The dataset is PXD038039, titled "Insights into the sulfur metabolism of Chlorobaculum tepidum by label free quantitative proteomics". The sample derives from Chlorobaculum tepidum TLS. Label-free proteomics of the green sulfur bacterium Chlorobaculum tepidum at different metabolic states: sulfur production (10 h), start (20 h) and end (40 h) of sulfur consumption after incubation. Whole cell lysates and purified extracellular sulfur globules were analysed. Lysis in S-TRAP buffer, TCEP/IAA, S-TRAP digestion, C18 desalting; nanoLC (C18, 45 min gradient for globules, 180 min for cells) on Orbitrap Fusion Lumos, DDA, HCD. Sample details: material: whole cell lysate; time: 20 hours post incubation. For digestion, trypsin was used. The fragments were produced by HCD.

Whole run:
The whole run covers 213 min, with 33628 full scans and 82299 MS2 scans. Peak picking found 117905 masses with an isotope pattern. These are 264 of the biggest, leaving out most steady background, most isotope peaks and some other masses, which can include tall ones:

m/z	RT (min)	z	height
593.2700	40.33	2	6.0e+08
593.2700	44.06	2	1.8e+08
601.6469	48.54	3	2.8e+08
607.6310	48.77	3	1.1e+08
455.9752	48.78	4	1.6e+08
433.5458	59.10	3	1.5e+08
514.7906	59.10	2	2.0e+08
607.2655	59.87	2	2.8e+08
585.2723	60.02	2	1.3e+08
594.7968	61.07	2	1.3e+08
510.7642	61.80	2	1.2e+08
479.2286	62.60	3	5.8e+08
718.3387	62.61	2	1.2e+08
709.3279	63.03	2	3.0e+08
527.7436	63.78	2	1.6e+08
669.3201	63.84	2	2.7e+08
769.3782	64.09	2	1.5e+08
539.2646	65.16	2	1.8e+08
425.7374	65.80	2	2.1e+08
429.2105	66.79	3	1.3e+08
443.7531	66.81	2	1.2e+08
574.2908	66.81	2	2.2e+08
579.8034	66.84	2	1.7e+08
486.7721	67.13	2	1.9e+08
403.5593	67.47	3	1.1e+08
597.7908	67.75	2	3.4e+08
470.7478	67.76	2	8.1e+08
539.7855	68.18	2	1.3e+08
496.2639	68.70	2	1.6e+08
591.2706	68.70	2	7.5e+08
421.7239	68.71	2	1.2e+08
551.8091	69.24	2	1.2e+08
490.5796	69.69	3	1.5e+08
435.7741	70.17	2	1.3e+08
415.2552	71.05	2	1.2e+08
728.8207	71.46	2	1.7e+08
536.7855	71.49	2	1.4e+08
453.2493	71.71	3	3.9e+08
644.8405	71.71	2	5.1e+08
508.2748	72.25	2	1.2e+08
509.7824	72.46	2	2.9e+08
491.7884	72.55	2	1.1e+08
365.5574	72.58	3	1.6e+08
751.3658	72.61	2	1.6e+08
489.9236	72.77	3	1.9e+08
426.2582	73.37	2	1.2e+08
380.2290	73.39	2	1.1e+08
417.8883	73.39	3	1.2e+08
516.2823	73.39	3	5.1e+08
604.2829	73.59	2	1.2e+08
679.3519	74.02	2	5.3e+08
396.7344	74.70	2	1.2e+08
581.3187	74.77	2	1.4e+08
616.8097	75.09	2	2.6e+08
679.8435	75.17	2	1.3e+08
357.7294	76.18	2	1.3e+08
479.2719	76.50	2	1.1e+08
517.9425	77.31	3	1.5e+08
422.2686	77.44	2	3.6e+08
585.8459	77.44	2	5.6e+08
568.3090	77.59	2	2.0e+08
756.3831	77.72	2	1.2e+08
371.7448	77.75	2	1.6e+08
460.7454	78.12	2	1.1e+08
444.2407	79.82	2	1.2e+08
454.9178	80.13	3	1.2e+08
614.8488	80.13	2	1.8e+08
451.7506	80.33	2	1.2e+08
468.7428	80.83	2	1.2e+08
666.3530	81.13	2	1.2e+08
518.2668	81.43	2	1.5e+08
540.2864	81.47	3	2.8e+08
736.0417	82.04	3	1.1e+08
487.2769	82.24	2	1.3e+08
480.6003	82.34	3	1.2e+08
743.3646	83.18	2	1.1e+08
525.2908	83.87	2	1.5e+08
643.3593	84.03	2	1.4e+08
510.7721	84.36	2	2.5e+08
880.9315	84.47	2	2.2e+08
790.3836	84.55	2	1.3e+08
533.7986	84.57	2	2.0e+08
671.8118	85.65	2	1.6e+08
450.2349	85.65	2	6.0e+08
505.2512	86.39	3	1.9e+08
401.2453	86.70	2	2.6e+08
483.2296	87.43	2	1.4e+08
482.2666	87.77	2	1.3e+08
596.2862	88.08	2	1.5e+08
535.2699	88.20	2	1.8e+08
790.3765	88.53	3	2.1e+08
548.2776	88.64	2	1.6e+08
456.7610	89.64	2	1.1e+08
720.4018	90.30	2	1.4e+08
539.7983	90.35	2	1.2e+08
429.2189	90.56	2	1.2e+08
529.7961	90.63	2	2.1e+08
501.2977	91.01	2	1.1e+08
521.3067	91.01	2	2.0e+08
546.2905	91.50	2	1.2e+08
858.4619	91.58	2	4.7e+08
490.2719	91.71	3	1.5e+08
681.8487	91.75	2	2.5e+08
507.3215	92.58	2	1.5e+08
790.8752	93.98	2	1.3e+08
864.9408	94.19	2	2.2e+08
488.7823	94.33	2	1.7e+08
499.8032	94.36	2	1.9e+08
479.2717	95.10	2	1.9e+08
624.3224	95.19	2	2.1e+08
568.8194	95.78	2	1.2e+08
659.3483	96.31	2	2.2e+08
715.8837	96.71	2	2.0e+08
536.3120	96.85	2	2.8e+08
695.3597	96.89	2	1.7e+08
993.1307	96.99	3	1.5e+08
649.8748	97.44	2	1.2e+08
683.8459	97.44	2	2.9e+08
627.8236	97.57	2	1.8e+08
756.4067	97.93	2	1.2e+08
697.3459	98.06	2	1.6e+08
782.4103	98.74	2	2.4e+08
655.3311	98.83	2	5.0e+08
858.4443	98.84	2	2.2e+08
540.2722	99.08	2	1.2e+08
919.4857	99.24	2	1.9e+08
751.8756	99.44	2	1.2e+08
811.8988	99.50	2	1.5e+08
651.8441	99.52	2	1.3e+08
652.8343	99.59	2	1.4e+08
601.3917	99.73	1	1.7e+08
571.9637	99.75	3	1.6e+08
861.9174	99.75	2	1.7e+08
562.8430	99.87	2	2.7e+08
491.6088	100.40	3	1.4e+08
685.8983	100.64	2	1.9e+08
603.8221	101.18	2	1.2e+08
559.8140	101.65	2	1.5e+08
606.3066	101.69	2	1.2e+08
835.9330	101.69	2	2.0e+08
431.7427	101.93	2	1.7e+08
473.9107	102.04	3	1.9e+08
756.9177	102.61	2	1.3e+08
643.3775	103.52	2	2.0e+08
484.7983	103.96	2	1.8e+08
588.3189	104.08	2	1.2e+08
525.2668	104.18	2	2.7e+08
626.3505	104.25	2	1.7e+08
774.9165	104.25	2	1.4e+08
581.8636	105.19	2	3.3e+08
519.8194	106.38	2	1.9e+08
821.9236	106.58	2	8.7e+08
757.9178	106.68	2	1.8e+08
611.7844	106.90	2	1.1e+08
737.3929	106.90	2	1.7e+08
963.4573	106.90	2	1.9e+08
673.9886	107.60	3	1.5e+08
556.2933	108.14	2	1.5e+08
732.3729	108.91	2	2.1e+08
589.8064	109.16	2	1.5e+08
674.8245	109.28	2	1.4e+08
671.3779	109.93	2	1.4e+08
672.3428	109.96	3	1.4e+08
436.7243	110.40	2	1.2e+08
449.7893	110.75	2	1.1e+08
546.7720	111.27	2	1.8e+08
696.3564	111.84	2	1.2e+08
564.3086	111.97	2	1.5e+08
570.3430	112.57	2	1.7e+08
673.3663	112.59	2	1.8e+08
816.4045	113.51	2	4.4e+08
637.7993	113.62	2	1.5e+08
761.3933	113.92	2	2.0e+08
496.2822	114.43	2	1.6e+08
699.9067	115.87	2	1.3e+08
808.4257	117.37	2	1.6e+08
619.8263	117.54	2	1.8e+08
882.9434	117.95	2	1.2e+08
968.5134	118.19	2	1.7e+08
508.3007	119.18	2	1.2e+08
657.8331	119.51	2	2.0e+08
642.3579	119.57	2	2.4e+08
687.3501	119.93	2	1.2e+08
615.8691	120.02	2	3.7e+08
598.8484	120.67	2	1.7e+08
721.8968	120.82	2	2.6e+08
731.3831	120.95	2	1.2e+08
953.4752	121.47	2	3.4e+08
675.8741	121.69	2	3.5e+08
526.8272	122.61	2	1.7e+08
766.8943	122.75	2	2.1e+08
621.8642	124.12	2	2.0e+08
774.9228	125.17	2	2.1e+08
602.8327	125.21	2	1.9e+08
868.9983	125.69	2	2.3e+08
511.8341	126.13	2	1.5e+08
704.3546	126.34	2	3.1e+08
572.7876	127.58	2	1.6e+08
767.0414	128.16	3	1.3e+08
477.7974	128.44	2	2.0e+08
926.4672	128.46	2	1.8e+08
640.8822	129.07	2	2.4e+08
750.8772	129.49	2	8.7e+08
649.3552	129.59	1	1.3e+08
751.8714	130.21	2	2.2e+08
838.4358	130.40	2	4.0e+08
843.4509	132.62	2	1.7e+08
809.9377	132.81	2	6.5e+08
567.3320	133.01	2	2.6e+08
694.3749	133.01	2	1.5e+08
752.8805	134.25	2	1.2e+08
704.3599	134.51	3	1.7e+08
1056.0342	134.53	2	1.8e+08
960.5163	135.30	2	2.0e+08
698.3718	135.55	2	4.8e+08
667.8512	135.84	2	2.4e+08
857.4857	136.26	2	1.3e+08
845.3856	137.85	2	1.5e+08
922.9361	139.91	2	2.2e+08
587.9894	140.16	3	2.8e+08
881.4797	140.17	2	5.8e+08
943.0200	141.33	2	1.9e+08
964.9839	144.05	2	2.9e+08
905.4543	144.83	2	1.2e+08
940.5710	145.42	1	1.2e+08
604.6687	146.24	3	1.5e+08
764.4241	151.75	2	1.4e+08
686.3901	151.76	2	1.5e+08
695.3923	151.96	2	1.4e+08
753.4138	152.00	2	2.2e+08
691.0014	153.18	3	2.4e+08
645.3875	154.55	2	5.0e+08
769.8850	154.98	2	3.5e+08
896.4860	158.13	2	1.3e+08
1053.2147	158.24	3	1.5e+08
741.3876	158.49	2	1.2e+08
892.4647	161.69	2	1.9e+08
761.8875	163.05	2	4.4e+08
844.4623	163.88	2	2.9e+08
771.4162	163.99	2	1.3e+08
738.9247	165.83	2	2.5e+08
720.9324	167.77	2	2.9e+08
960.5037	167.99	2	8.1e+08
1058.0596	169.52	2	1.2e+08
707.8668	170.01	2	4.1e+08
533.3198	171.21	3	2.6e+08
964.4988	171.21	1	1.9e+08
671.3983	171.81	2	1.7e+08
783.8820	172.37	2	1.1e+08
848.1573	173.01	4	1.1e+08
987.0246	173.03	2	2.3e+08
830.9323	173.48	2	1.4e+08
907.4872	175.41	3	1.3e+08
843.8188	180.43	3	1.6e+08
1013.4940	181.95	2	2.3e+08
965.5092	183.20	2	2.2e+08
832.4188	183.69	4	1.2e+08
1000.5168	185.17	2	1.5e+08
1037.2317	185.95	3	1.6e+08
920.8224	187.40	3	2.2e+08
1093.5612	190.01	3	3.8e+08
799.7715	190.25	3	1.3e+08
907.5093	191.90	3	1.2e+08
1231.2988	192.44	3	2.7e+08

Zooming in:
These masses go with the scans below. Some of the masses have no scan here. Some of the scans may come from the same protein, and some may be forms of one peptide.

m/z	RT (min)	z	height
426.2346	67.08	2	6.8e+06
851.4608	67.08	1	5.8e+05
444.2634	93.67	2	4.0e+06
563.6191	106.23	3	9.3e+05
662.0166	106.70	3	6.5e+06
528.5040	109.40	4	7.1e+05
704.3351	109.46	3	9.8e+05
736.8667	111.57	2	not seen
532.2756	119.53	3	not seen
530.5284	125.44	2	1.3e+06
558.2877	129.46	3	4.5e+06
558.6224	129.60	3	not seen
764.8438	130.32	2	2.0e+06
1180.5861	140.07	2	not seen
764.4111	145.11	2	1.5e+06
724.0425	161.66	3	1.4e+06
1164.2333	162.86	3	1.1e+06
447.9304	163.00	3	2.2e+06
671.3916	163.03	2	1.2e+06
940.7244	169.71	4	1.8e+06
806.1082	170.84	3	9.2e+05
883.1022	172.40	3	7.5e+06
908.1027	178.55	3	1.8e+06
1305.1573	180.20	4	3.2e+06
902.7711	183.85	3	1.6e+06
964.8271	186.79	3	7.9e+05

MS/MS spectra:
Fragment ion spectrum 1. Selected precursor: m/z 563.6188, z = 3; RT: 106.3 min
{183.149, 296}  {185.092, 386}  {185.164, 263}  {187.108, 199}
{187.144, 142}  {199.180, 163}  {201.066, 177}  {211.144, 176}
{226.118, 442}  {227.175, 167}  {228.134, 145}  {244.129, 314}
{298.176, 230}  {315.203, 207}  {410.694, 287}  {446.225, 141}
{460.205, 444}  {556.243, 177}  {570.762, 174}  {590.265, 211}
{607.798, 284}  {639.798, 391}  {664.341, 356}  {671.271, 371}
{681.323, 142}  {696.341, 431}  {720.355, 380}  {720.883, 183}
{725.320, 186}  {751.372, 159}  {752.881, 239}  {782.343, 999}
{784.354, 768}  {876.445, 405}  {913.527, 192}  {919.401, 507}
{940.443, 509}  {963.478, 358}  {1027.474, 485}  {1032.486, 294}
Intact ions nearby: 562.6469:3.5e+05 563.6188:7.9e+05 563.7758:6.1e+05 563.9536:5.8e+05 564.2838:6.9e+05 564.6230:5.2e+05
Shortlist:
1) SPLLVM(+15.99)LHGYGSNER | 99%
From: Serine esterase (CT1856, Q8KBD2)
Explained peaks: b2 = 185.092, b3 = 298.176, y8^2+ = 460.205, y10^2+ = 590.265, y11-CH4SO^2+ = 607.798, y11^2+ = 639.798, y12-CH4SO^2+ = 664.341, y12^2+ = 696.341, y13-CH4SO^2+ = 720.883, y6 = 725.320, y13^2+ = 752.881, y7 = 782.343, y8 = 919.401, y9 = 1032.486
Another precursor seems to contribute: VSGVLDDFM(+15.99)K (2+, m/z 563.78): b2 = 187.108, b3 = 244.129, y4 = 556.243, y5 = 671.271, y6 = 784.354, y8 = 940.443, y9 = 1027.474

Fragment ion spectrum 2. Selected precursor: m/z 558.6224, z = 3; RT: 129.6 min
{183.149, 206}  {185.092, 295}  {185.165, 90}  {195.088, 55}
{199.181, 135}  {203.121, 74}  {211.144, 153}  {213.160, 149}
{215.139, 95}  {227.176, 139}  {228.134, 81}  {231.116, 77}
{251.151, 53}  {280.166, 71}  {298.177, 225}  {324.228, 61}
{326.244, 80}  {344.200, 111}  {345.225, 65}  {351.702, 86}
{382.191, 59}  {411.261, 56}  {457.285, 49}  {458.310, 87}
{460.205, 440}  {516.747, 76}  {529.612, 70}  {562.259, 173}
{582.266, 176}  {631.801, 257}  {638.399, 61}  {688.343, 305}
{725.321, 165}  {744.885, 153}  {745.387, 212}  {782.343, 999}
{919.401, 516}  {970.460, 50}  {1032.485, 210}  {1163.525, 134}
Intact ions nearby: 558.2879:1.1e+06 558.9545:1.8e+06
Shortlist:
1) SPLLVMLHGYGSNER with an M+1 precursor | 99%
From: Serine esterase (CT1856, Q8KBD2)
Explained peaks: int(PL-CO) = 183.149, b2 = 185.092, int(LV-CO) = 185.165, int(HG) = 195.088, int(LL-CO) = 199.181, int(VM-CO) = 203.121, int(PL) = 211.144, int(LV) = 213.160, int(LL) = 227.176, int(VM) = 231.116, int(LH) = 251.151, b3-H2O = 280.166, b3 = 298.177, int(PLL) = 324.228, int(LLV) = 326.244, int(LVM) = 344.200, int(MLH) = 382.191, b4 = 411.261, int(LLVM) = 457.285, y8^2+ = 460.205, y9^2+ = 516.747, y5 = 562.259, y10^2+ = 582.266, y11^2+ = 631.801, y12^2+ = 688.343, y6 = 725.321, y13^2+ = 744.885, y13^2+ iso1 = 745.387, y7 = 782.343, y8 = 919.401, y9 = 1032.485, y10 = 1163.525

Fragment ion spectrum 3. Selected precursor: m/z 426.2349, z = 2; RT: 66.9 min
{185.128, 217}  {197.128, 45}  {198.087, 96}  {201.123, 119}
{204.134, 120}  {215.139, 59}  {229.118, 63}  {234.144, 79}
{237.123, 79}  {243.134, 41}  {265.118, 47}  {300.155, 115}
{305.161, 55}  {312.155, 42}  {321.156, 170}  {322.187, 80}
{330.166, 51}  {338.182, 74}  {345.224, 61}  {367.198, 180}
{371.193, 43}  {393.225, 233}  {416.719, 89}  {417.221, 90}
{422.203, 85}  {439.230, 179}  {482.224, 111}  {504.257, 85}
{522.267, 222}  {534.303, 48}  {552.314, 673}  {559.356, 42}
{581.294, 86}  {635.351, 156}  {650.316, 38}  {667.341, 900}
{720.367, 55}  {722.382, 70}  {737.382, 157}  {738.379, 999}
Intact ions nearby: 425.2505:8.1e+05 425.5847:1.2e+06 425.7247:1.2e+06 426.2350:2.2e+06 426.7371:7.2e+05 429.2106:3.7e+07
Shortlist:
1) IADLTYR | 99%
From: Serine esterase (CT1856, Q8KBD2)
Explained peaks: b2 = 185.128, int(LT-H2O) = 197.128, int(DL-CO) = 201.123, int(LT) = 215.139, int(DL) = 229.118, int(TY-CO) = 237.123, int(TY) = 265.118, b3 = 300.155, int(DLT-H2O) = 312.155, y2-NH3 = 321.156, int(DLT) = 330.166, y2 = 338.182, y3-NH3 = 422.203, y3 = 439.230, y4-H2O = 534.303, y4 = 552.314, y5-NH3 = 650.316, y5 = 667.341, y6-H2O = 720.367, y6 = 738.379
Another precursor seems to contribute: IGVVDYGK (2+, m/z 425.74): y2 = 204.134, y3 = 367.198, y4 = 482.224, y5 = 581.294, y7 = 737.382

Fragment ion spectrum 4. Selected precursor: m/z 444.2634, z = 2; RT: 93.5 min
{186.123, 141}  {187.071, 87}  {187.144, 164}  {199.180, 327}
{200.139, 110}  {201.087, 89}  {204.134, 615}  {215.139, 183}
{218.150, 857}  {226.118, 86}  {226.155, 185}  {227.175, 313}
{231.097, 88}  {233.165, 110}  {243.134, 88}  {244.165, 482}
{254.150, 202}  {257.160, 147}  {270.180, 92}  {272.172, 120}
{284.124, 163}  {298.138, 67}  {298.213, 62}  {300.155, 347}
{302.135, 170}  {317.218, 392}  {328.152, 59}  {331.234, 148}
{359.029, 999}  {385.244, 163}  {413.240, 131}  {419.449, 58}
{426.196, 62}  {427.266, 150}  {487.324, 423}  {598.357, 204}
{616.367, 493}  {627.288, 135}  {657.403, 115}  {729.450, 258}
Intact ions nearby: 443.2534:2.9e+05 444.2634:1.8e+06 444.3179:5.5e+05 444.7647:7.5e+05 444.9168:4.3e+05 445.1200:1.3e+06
Shortlist:
1) GTIEGLIGK | 99%
From: Glucokinase, putative (CT2007, Q8KAZ1)
Explained peaks: y2-H2O = 186.123, y2 = 204.134, y5^2+ = 244.165, b3-H2O = 254.150, int(IEG) = 300.155, y3 = 317.218, int(IEGL) = 413.240, y5 = 487.324, y6-H2O = 598.357, y6 = 616.367, y7 = 729.450

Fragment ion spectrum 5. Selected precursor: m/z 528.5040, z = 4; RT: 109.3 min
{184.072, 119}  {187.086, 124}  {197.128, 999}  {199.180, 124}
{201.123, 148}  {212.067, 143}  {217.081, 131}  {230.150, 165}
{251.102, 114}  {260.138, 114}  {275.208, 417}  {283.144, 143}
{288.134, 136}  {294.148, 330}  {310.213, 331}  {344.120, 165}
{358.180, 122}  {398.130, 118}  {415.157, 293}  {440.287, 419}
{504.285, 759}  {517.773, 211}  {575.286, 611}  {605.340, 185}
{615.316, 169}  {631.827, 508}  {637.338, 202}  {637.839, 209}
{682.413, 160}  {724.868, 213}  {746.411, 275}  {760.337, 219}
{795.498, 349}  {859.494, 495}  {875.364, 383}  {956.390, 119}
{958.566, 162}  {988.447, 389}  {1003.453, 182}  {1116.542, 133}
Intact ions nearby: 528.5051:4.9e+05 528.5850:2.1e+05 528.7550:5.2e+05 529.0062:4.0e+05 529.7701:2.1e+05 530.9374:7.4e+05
Shortlist:
1) NNDAFTWLDYNRNPDKK | 90%
From: Serine esterase (CT1856, Q8KBD2)
Explained peaks: b2-NH3 = 212.067, y2 = 275.208, b3 = 344.120, b4-NH3 = 398.130, b4 = 415.157, y8^2+ = 517.773, y9^2+ = 575.286, y10^2+ = 631.827, y11^2+ = 724.868

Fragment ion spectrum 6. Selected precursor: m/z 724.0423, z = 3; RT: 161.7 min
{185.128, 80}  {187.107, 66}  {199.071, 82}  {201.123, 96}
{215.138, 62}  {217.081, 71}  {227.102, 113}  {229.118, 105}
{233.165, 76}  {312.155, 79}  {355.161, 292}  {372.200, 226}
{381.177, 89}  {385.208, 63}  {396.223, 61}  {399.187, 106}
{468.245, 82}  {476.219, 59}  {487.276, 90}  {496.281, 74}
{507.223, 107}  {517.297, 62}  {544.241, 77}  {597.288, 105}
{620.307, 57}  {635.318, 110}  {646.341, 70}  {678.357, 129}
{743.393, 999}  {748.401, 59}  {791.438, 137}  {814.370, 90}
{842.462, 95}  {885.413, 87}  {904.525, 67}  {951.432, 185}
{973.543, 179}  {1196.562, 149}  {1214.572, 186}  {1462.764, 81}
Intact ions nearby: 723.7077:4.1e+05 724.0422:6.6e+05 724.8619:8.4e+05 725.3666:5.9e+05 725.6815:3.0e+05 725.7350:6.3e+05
Shortlist:
1) ESISYKPFFDLVPEQLEK with an M+1 precursor | 90%
From: Na+/H+ antiporter, putative (CT1144, Q8KDB0)
Explained peaks: b2-H2O = 199.071, int(SI) = 201.123, b2 = 217.081, int(PE) = 227.102, int(DL) = 229.118, b3-H2O = 312.155, int(PEQ) = 355.161, y6^2+ = 372.200, b4-H2O = 399.187, int(PEQL) = 468.245, int(PFFD) = 507.223, y4 = 517.297, int(PEQLE) = 597.288, int(PFFDL) = 620.307, y5 = 646.341, y6 = 743.393, y7 = 842.462, b10-H2O = 1196.562, b10 = 1214.572

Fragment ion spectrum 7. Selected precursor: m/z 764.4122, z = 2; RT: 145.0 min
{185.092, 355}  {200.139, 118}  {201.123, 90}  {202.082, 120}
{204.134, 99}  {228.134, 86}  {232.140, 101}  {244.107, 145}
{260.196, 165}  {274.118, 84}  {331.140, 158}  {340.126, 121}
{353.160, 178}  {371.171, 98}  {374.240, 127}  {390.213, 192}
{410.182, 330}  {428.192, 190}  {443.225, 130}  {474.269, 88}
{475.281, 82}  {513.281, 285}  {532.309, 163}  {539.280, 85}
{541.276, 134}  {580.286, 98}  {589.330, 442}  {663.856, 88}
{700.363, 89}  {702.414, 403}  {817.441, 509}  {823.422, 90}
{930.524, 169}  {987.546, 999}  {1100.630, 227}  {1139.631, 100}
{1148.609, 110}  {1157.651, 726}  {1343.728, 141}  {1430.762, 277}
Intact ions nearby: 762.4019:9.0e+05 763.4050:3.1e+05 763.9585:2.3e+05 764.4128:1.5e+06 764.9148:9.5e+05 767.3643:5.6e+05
Shortlist:
1) PSWGLGIDLGGTNIK | 99%
From: Glucokinase, putative (CT2007, Q8KAZ1)
Explained peaks: b2 = 185.092, int(NI-CO) = 200.139, int(NI) = 228.134, int(WG) = 244.107, y2 = 260.196, int(SW) = 274.118, int(SWG) = 331.140, b3-H2O = 353.160, b3 = 371.171, y3 = 374.240, b4-H2O = 410.182, b4 = 428.192, a5 = 513.281, y5 = 532.309, b5 = 541.276, b6-H2O = 580.286, y6 = 589.330, y13-NH3^2+ = 663.856, y7 = 702.414, y8 = 817.441, y9 = 930.524, y10 = 987.546, y11 = 1100.630, y12-H2O = 1139.631, y12 = 1157.651, y13 = 1343.728, y14 = 1430.762

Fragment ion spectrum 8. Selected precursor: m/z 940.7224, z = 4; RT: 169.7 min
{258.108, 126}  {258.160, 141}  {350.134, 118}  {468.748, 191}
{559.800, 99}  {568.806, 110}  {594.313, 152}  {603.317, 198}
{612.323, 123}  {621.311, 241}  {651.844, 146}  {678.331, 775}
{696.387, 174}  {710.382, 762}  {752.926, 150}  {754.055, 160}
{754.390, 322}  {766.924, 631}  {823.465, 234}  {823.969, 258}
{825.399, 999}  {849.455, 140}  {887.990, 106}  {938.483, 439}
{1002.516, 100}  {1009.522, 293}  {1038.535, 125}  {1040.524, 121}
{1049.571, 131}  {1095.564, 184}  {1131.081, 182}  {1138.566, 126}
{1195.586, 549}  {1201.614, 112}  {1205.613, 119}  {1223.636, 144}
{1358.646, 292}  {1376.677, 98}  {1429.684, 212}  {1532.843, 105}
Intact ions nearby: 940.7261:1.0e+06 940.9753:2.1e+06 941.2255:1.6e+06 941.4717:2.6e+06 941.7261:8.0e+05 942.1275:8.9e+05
Shortlist:
1) LRLEEAHSLSSPVIIENDANAAAYGEAIFGGGNAFR | 99%
From: Glucokinase, putative (CT2007, Q8KAZ1)
Explained peaks: int(GEA) = 258.108, int(YGE) = 350.134, b8^2+ = 468.748, b10-H2O^2+ = 559.800, b10^2+ = 568.806, b11-H2O^2+ = 603.317, b11^2+ = 612.323, y6 = 621.311, b12-H2O^2+ = 651.844, y7 = 678.331, b13^2+ = 710.382, b21^3+ = 754.055, b21^3+ iso1 = 754.390, b14^2+ = 766.924, b15^2+ = 823.465, b15^2+ iso1 = 823.969, y8 = 825.399, b7 = 849.455, b16^2+ = 887.990, y9 = 938.483, b18^2+ = 1002.516, y10 = 1009.522, b9 = 1049.571, y11 = 1138.566, y12 = 1195.586, b23^2+ = 1201.614, b11 = 1223.636, y13 = 1358.646, y14 = 1429.684, b14 = 1532.843

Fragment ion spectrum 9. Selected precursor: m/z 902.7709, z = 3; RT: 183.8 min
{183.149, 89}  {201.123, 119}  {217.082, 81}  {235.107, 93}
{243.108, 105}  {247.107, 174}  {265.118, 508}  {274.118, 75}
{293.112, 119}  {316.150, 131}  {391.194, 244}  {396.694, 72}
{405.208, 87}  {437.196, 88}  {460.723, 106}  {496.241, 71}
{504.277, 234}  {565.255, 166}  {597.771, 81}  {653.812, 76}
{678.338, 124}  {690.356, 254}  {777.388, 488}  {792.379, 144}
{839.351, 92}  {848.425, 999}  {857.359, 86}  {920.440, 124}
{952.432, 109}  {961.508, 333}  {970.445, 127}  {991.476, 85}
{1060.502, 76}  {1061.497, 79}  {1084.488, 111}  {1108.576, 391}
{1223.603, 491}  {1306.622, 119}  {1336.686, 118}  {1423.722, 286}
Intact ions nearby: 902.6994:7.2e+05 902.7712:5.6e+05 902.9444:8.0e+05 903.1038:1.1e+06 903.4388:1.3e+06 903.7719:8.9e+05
Shortlist:
1) EYPMAHQINQASLDFLASWLSER | 99%
From: Serine esterase (CT1856, Q8KBD2)
Explained peaks: int(SL) = 201.123, int(SE) = 217.082, int(NQ) = 243.108, a2 = 265.118, int(SW) = 274.118, b2 = 293.112, int(SLD) = 316.150, y3 = 391.194, int(PMAH) = 437.196, y4 = 504.277, int(PMAHQ) = 565.255, b10-H2O^2+ = 597.771, int(PMAHQI) = 678.338, y5 = 690.356, y6 = 777.388, b7-H2O = 839.351, y7 = 848.425, b7 = 857.359, b8-H2O = 952.432, y8 = 961.508, b8 = 970.445, b9 = 1084.488, y9 = 1108.576, y10 = 1223.603, y11 = 1336.686, y12 = 1423.722

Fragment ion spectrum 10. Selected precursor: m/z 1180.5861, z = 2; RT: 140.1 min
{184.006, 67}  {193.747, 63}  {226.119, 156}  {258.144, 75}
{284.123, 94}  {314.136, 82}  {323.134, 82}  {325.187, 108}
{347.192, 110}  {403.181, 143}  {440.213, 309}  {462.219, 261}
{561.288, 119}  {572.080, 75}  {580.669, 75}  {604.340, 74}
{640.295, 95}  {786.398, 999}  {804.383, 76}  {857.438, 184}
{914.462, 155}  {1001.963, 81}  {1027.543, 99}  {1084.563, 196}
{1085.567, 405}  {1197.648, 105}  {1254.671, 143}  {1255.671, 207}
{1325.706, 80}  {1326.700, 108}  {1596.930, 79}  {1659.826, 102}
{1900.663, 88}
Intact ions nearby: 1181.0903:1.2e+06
Shortlist:
1) ATETLDAGEFAGIGLGAPGAVDAEK | 99%
From: Glucokinase, putative (CT2007, Q8KAZ1)
Explained peaks: int(GAP) = 226.119, y2-H2O = 258.144, b3-H2O = 284.123, int(PGAV) = 325.187, y3 = 347.192, b4 = 403.181, int(PGAVD) = 440.213, y4 = 462.219, y5 = 561.288, y8 = 786.398, y9 = 857.438, y10 = 914.462, y11 = 1027.543, y12 = 1084.563, y13 = 1197.648, y14 = 1254.671, y14 iso1 = 1255.671, y15 = 1325.706, y15 iso1 = 1326.700

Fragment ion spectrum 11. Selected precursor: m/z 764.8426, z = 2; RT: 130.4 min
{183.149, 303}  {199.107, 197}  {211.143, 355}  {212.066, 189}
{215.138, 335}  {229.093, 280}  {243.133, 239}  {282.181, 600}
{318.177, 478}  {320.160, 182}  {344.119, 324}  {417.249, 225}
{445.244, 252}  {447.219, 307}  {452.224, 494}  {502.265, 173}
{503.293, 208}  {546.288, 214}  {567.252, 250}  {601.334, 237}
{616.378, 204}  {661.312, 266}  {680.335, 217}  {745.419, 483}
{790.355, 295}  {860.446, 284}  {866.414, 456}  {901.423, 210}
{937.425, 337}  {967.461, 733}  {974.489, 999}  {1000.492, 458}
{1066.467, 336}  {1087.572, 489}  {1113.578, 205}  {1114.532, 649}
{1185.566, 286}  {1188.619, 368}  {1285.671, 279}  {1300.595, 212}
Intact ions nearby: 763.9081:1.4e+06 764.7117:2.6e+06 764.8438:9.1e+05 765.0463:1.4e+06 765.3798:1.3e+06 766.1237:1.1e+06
Shortlist:
1) NNDAFTWLDYNR | 99%
From: Serine esterase (CT1856, Q8KBD2)
Explained peaks: b2-NH3 = 212.066, b2 = 229.093, int(AFT) = 320.160, b3 = 344.119, y3 = 452.224, y4 = 567.252, y5 = 680.335, y6 = 866.414, y7 = 967.461, y8 = 1114.532, y9 = 1185.566, y10 = 1300.595
Another precursor seems to contribute: IEEDKATGGVILEFEDVEGGGK (3+, m/z 764.71): b2 = 243.133, y4 = 318.177, y5 = 447.219, y6 = 546.288, y7 = 661.312, y8 = 790.355, b9 = 901.423, y9 = 937.425, b10 = 1000.492, y10 = 1066.467, b11 = 1113.578

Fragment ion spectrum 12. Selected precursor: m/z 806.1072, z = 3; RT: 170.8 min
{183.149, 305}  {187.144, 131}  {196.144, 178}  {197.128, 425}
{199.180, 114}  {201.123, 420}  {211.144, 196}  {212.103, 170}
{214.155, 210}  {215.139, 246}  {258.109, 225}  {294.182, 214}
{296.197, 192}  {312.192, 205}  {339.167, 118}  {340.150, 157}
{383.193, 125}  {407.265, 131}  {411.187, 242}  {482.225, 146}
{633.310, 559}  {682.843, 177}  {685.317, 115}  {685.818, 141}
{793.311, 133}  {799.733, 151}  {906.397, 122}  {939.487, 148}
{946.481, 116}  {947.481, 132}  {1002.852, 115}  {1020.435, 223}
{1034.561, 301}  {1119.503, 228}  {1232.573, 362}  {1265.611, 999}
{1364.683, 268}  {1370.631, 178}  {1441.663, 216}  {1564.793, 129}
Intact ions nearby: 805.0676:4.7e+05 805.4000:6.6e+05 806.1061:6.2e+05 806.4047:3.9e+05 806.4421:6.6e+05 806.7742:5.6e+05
Shortlist:
1) SLNPLTILTVVPNDHEAELNVK | 60%
2) anything else | 40%
From: Na+/H+ antiporter, putative (CT1144, Q8KDB0), if the peptide is right
Explained peaks: b2 = 201.123, int(PLT-H2O) = 294.182, int(VVP) = 296.197, int(PLT) = 312.192, y11^2+ = 633.310, y12^2+ = 682.843, y8 = 939.487, y11 = 1265.611, y12 = 1364.683, y14 = 1564.793

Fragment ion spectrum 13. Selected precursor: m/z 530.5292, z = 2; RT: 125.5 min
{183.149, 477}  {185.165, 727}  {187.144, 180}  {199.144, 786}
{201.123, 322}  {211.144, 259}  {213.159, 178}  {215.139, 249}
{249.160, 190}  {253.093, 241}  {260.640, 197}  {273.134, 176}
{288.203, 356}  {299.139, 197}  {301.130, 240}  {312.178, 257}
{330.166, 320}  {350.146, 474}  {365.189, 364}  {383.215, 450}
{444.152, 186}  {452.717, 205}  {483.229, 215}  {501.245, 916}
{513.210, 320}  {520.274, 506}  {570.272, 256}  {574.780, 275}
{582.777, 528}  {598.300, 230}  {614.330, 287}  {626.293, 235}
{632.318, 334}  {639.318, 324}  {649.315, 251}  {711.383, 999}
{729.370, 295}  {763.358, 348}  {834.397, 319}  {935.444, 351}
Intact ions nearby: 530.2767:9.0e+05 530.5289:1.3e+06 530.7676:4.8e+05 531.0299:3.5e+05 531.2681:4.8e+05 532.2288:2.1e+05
Shortlist: no reliable match
Part of the spectrum fits: VVVLPDHYIFTANEHAHR (4+, m/z 530.28): b2 = 199.144, y2 = 312.178, y3 = 383.215, y4 = 520.274, y5 = 649.315, y6 = 763.358, y7 = 834.397, y8 = 935.444

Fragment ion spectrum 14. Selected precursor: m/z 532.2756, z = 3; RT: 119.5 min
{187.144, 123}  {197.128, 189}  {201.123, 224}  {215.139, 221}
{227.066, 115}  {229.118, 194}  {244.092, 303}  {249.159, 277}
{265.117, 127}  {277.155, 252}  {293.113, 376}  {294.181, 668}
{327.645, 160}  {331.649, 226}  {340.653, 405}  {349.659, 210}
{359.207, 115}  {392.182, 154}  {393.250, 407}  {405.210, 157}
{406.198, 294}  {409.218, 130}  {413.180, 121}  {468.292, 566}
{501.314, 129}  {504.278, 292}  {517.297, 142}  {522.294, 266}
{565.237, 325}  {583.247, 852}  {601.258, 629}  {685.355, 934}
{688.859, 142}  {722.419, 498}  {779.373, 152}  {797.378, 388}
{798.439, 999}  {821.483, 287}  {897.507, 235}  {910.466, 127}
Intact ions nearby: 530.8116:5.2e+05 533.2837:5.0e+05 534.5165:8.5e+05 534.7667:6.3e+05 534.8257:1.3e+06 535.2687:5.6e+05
Shortlist:
1) TSHSTSPVLYEVFK | 99%
From: Na+/H+ antiporter, putative (CT1144, Q8KDB0)
Explained peaks: y3^2+ = 197.128, int(EV-CO) = 201.123, int(EV) = 229.118, int(YE-CO) = 265.117, y2-NH3 = 277.155, int(YE) = 293.113, y2 = 294.181, b7-H2O^2+ = 340.653, b7^2+ = 349.659, int(YEV) = 392.182, y3 = 393.250, int(LYE) = 406.198, b4 = 413.180, y4-H2O = 504.278, y4 = 522.294, b6-H2O = 583.247, b6 = 601.258, y5 = 685.355, b8-H2O = 779.373, b8 = 797.378, y6 = 798.439, y7 = 897.507, b9 = 910.466

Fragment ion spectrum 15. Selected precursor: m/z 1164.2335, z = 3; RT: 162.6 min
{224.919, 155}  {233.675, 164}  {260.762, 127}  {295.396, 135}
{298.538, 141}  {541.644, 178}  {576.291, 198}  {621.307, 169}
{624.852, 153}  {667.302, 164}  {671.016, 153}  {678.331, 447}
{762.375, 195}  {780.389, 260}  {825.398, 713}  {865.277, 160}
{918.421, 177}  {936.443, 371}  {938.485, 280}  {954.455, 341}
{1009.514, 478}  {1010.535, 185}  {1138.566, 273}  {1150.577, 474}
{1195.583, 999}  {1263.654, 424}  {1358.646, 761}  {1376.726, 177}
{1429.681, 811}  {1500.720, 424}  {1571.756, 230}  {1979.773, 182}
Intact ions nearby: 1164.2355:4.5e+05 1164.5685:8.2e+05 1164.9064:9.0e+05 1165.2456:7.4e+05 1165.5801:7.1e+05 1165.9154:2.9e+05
Relative to scan 8, this peptide measures about 269.18 Da lighter. Recurring here: scan 8's y7, y8, y9, y10, y11, y12, y13 and y14. Shifted by that mass: that scan's b9 to 780.389 (b7 here), b11 to 954.455 (b9 here), b14 to 1263.654 (b12 here).
Shortlist:
1) LEEAHSLSSPVIIENDANAAAYGEAIFGGGNAFR | 99%
From: Glucokinase, putative (CT2007, Q8KAZ1)
Explained peaks: y6 = 621.307, b6 = 667.302, y7 = 678.331, b7-H2O = 762.375, b7 = 780.389, y8 = 825.398, y19^2+ = 936.443, y9 = 938.485, b9 = 954.455, y10 = 1009.514, y11 = 1138.566, b11 = 1150.577, y12 = 1195.583, b12 = 1263.654, y13 = 1358.646, b13 = 1376.726, y14 = 1429.681, y15 = 1500.720, y16 = 1571.756

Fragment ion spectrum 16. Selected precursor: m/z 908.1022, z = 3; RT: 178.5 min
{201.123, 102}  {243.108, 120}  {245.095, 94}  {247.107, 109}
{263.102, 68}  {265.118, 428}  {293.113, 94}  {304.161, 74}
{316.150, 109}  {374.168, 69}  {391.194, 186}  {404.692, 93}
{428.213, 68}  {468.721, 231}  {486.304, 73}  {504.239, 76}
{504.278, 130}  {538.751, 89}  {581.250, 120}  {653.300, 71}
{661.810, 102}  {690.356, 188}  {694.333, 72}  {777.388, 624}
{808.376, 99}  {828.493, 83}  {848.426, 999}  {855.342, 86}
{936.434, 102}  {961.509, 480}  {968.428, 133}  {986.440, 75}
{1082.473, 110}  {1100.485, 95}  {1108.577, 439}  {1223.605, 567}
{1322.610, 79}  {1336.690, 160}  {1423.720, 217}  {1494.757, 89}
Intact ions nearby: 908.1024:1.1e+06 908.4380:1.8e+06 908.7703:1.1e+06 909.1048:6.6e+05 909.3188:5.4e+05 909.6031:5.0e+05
Compared with scan 9, this peptide measures about 15.99 Da heavier. Shared peaks include that scan's y5, y6, y7, y8, y9, y10, y11 and y12. Moved by the same mass: scan 9's b8 to 986.440, b9 to 1100.485.
Shortlist:
1) EYPM(+15.99)AHQINQASLDFLASWLSER | 99%
From: Serine esterase (CT1856, Q8KBD2)
Explained peaks: int(SL) = 201.123, int(NQ) = 243.108, int(PM(+15.99)) = 245.095, int(DF) = 263.102, a2 = 265.118, b2 = 293.113, y2 = 304.161, int(SLD) = 316.150, y3-NH3 = 374.168, y3 = 391.194, y4 = 504.278, int(PM(+15.99)AHQ) = 581.250, y5 = 690.356, int(PM(+15.99)AHQI) = 694.333, y6 = 777.388, y7 = 848.426, b7-H2O = 855.342, y8 = 961.509, b8-H2O = 968.428, b8 = 986.440, b9-H2O = 1082.473, b9 = 1100.485, y9 = 1108.577, y10 = 1223.605, b12-CH4SO = 1322.610, y11 = 1336.690, y12 = 1423.720, y13 = 1494.757

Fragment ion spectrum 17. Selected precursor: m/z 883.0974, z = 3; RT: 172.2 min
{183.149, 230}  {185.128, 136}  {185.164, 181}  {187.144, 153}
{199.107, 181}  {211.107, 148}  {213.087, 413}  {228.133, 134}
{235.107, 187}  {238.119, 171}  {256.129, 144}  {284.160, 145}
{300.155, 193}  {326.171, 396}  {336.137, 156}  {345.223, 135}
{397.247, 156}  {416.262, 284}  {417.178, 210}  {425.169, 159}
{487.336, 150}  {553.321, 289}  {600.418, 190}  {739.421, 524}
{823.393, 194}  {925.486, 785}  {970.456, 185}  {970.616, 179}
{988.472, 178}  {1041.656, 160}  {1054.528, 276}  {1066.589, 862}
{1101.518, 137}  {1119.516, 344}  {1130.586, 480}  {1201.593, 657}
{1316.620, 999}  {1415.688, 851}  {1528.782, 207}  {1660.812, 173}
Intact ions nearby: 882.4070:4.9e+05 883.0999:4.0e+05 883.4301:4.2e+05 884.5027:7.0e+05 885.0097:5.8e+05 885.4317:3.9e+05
Shortlist:
1) GPTGTAGEIGFMIVDFEGESVHAGIR | 90%
From: Glucokinase, putative (CT2007, Q8KAZ1)
Explained peaks: int(PT) = 199.107, a3 = 228.133, b3-H2O = 238.119, b3 = 256.129, int(GEI) = 300.155, int(GFM) = 336.137, y3 = 345.223, y4 = 416.262, y5 = 553.321, y7 = 739.421, b10-H2O = 823.393, y9 = 925.486, b11-H2O = 970.456, b11 = 988.472, y10 = 1054.528, b12-H2O = 1101.518, b12 = 1119.516, y11 = 1201.593, y12 = 1316.620, y13 = 1415.688, y14 = 1528.782

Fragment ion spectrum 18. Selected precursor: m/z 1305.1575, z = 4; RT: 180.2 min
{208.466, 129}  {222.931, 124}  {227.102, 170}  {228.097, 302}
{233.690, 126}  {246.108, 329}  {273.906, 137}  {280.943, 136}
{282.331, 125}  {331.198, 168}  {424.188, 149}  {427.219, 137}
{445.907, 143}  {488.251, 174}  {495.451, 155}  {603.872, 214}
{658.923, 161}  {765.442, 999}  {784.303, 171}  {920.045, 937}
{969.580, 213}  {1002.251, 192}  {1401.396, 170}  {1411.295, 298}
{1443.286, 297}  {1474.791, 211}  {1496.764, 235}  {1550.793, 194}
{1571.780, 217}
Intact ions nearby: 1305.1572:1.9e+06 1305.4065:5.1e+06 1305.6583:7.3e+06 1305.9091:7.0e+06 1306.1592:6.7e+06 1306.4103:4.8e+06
Shortlist: no reliable match

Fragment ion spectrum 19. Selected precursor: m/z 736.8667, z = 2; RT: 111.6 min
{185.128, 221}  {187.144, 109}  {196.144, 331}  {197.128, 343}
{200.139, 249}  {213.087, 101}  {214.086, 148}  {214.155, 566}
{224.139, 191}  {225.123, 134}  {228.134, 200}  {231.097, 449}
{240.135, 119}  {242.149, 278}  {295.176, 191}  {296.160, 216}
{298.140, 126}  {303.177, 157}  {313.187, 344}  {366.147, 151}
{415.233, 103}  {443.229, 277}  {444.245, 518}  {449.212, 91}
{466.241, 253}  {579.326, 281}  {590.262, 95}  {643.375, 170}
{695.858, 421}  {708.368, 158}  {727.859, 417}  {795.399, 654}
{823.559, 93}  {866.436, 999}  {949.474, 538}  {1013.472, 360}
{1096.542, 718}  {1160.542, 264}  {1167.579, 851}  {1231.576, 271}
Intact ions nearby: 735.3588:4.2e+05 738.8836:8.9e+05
Shortlist:
1) QLAFM(+15.99)ASELYQR | 99%
From: Glucokinase, putative (CT2007, Q8KAZ1)
Explained peaks: int(LA) = 185.128, a2 = 214.155, b2-H2O = 224.139, b2-NH3 = 225.123, b2 = 242.149, b3-H2O = 295.176, b3-NH3 = 296.160, y2 = 303.177, b3 = 313.187, int(AFM(+15.99)) = 366.147, b4-NH3 = 443.229, y3-NH3 = 449.212, y3 = 466.241, y4 = 579.326, b5-NH3 = 590.262, y5 = 708.368, parent-H2O^2+ = 727.859, y6 = 795.399, y7 = 866.436, y8-CH4SO = 949.474, y8 = 1013.472, y9-CH4SO = 1096.542, y9 = 1160.542, y10-CH4SO = 1167.579, y10 = 1231.576

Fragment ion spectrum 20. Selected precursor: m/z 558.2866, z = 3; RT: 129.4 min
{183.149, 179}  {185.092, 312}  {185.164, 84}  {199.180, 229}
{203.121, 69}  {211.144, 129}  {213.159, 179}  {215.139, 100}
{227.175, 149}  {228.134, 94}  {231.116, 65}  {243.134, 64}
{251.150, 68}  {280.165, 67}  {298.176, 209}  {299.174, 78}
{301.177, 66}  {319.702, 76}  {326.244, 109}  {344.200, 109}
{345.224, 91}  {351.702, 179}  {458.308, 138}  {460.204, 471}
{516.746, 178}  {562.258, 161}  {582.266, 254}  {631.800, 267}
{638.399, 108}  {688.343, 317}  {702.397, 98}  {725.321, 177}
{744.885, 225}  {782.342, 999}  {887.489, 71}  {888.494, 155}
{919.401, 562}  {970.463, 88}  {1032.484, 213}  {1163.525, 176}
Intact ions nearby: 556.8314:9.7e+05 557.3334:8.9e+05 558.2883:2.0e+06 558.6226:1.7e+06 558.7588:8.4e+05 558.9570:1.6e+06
Compared with scan 1, this peptide measures about 16.00 Da lighter. The peaks in common include that scan's b2, b3, y6, y7, y8, y8^2+ and y9. Moved by the same mass, divided by the ion's charge: scan 1's y10^2+ to 582.266, y11^2+ to 631.800, y12^2+ to 688.343, y13^2+ to 744.885.
Shortlist:
1) SPLLVMLHGYGSNER | 99%
From: Serine esterase (CT1856, Q8KBD2)
Explained peaks: int(PL-CO) = 183.149, b2 = 185.092, int(LV-CO) = 185.164, int(LL-CO) = 199.180, int(VM-CO) = 203.121, int(PL) = 211.144, int(LV) = 213.159, int(LL) = 227.175, int(VM) = 231.116, int(LH) = 251.150, b3-H2O = 280.165, b3 = 298.176, int(LLV) = 326.244, int(LVM) = 344.200, y8^2+ = 460.204, y9^2+ = 516.746, y5 = 562.258, y10^2+ = 582.266, y11^2+ = 631.800, y12^2+ = 688.343, y6 = 725.321, y13^2+ = 744.885, y7 = 782.342, y8 = 919.401, y9 = 1032.484, y10 = 1163.525
Another precursor seems to contribute: IESLHEFNPM(+15.99)LGLR (3+, m/z 557.96): b2 = 243.134, y3 = 345.224, y4 = 458.308, y6 = 702.397, b8 = 970.463

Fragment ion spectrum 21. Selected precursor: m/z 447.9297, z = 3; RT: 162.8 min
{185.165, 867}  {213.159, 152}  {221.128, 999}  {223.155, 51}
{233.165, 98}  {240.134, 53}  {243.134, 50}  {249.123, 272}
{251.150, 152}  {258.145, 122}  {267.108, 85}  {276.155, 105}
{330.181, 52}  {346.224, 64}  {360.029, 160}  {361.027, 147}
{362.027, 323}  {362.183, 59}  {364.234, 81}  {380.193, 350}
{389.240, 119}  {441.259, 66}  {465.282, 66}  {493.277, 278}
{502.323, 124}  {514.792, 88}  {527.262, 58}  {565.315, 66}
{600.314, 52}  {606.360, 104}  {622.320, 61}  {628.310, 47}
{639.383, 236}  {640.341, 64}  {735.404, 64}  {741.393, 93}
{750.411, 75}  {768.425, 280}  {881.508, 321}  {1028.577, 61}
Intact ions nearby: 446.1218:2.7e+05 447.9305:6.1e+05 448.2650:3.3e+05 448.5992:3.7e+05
Shortlist:
1) LVTFLEHLIEK | 99%
From: Serine esterase (CT1856, Q8KBD2)
Explained peaks: a2 = 185.165, b2 = 213.159, int(TF-CO) = 221.128, int(HL-CO) = 223.155, int(LE) = 243.134, int(TF) = 249.123, int(HL) = 251.150, y2-H2O = 258.145, int(EH) = 267.108, y2 = 276.155, int(LEH-H2O) = 362.183, int(HLI) = 364.234, int(LEH) = 380.193, y3 = 389.240, y7^2+ = 441.259, int(LEHL) = 493.277, y4 = 502.323, y8^2+ = 514.792, int(FLEH) = 527.262, y9^2+ = 565.315, y5 = 639.383, y6-H2O = 750.411, y6 = 768.425, y7 = 881.508, y8 = 1028.577

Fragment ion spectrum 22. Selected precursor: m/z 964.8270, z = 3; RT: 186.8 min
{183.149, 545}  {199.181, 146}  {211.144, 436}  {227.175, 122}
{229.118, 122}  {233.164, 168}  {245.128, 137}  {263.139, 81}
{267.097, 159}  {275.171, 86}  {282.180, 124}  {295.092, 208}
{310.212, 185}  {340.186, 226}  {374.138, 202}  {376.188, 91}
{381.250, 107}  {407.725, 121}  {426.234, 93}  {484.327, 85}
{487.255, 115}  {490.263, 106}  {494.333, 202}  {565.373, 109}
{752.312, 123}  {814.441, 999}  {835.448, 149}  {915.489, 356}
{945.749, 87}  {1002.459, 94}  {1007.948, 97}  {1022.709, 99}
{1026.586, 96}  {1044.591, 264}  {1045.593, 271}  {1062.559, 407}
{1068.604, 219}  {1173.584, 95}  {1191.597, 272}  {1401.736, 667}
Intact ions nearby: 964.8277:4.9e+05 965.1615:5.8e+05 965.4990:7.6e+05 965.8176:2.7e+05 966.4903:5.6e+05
Shortlist:
1) APLVLAPEM(+15.99)YGWFPIEFTPGGITVDR | 90%
From: Serine esterase (CT1856, Q8KBD2)
Explained peaks: int(PL-CO) = 183.149, int(PL) = 211.144, int(FP) = 245.128, b3 = 282.180, int(PLV) = 310.212, int(PIE) = 340.186, int(PEM(+15.99)) = 374.138, b4 = 381.250, y8^2+ = 407.725, int(PGGIT) = 426.234, int(FPIE) = 487.255, y4 = 490.263, b5 = 494.333, b6 = 565.373, y8 = 814.441, y9 = 915.489, y10 = 1062.559, y11-H2O = 1173.584, y11 = 1191.597, y13 = 1401.736

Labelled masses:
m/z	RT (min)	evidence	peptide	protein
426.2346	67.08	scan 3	IADLTYR	Serine esterase (Q8KBD2)
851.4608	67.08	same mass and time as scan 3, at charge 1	IADLTYR	Serine esterase (Q8KBD2)
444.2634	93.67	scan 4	GTIEGLIGK	Glucokinase, putative (Q8KAZ1)
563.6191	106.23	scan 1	SPLLVM(+15.99)LHGYGSNER	Serine esterase (Q8KBD2)
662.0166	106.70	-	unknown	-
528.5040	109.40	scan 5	NNDAFTWLDYNRNPDKK	Serine esterase (Q8KBD2)
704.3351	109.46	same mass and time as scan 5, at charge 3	NNDAFTWLDYNRNPDKK	Serine esterase (Q8KBD2)
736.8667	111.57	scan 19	QLAFM(+15.99)ASELYQR	Glucokinase, putative (Q8KAZ1)
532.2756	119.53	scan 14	TSHSTSPVLYEVFK	Na+/H+ antiporter, putative (Q8KDB0)
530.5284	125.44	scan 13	unknown	-
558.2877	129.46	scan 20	SPLLVMLHGYGSNER	Serine esterase (Q8KBD2)
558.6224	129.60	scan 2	SPLLVMLHGYGSNER with an M+1 precursor	Serine esterase (Q8KBD2)
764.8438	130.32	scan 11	NNDAFTWLDYNR	Serine esterase (Q8KBD2)
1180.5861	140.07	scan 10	ATETLDAGEFAGIGLGAPGAVDAEK	Glucokinase, putative (Q8KAZ1)
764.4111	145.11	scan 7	PSWGLGIDLGGTNIK	Glucokinase, putative (Q8KAZ1)
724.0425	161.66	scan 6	ESISYKPFFDLVPEQLEK with an M+1 precursor	Na+/H+ antiporter, putative (Q8KDB0)
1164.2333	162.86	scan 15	LEEAHSLSSPVIIENDANAAAYGEAIFGGGNAFR	Glucokinase, putative (Q8KAZ1)
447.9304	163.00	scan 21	LVTFLEHLIEK	Serine esterase (Q8KBD2)
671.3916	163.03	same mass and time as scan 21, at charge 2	LVTFLEHLIEK	Serine esterase (Q8KBD2)
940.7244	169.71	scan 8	LRLEEAHSLSSPVIIENDANAAAYGEAIFGGGNAFR	Glucokinase, putative (Q8KAZ1)
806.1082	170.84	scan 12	SLNPLTILTVVPNDHEAELNVK (uncertain)	Na+/H+ antiporter, putative (Q8KDB0), if the peptide is right
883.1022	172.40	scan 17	GPTGTAGEIGFMIVDFEGESVHAGIR	Glucokinase, putative (Q8KAZ1)
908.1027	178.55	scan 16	EYPM(+15.99)AHQINQASLDFLASWLSER	Serine esterase (Q8KBD2)
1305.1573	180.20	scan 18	unknown	-
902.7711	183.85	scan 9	EYPMAHQINQASLDFLASWLSER	Serine esterase (Q8KBD2)
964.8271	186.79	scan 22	APLVLAPEM(+15.99)YGWFPIEFTPGGITVDR	Serine esterase (Q8KBD2)

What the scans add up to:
- Scans 1, 2, 3, 5, 9, 11, 16, 20, 21 and 22: 7 peptides of Serine esterase (CT1856, Q8KBD2). These scans cover residues 16-47, 67-92, 102-112 and 199-228 of its 234 residues.
- Scans 4, 7, 8, 10, 15, 17 and 19: 7 peptides of Glucokinase, putative (CT2007, Q8KAZ1). These scans cover residues 2-16, 46-82, 105-140 and 164-198 of its 336 residues.
- Scans 6 and 14: 2 peptides of Na+/H+ antiporter, putative (CT1144, Q8KDB0). These scans cover residues 645-658 and 687-704 of its 784 residues. Scan 12 may belong here too.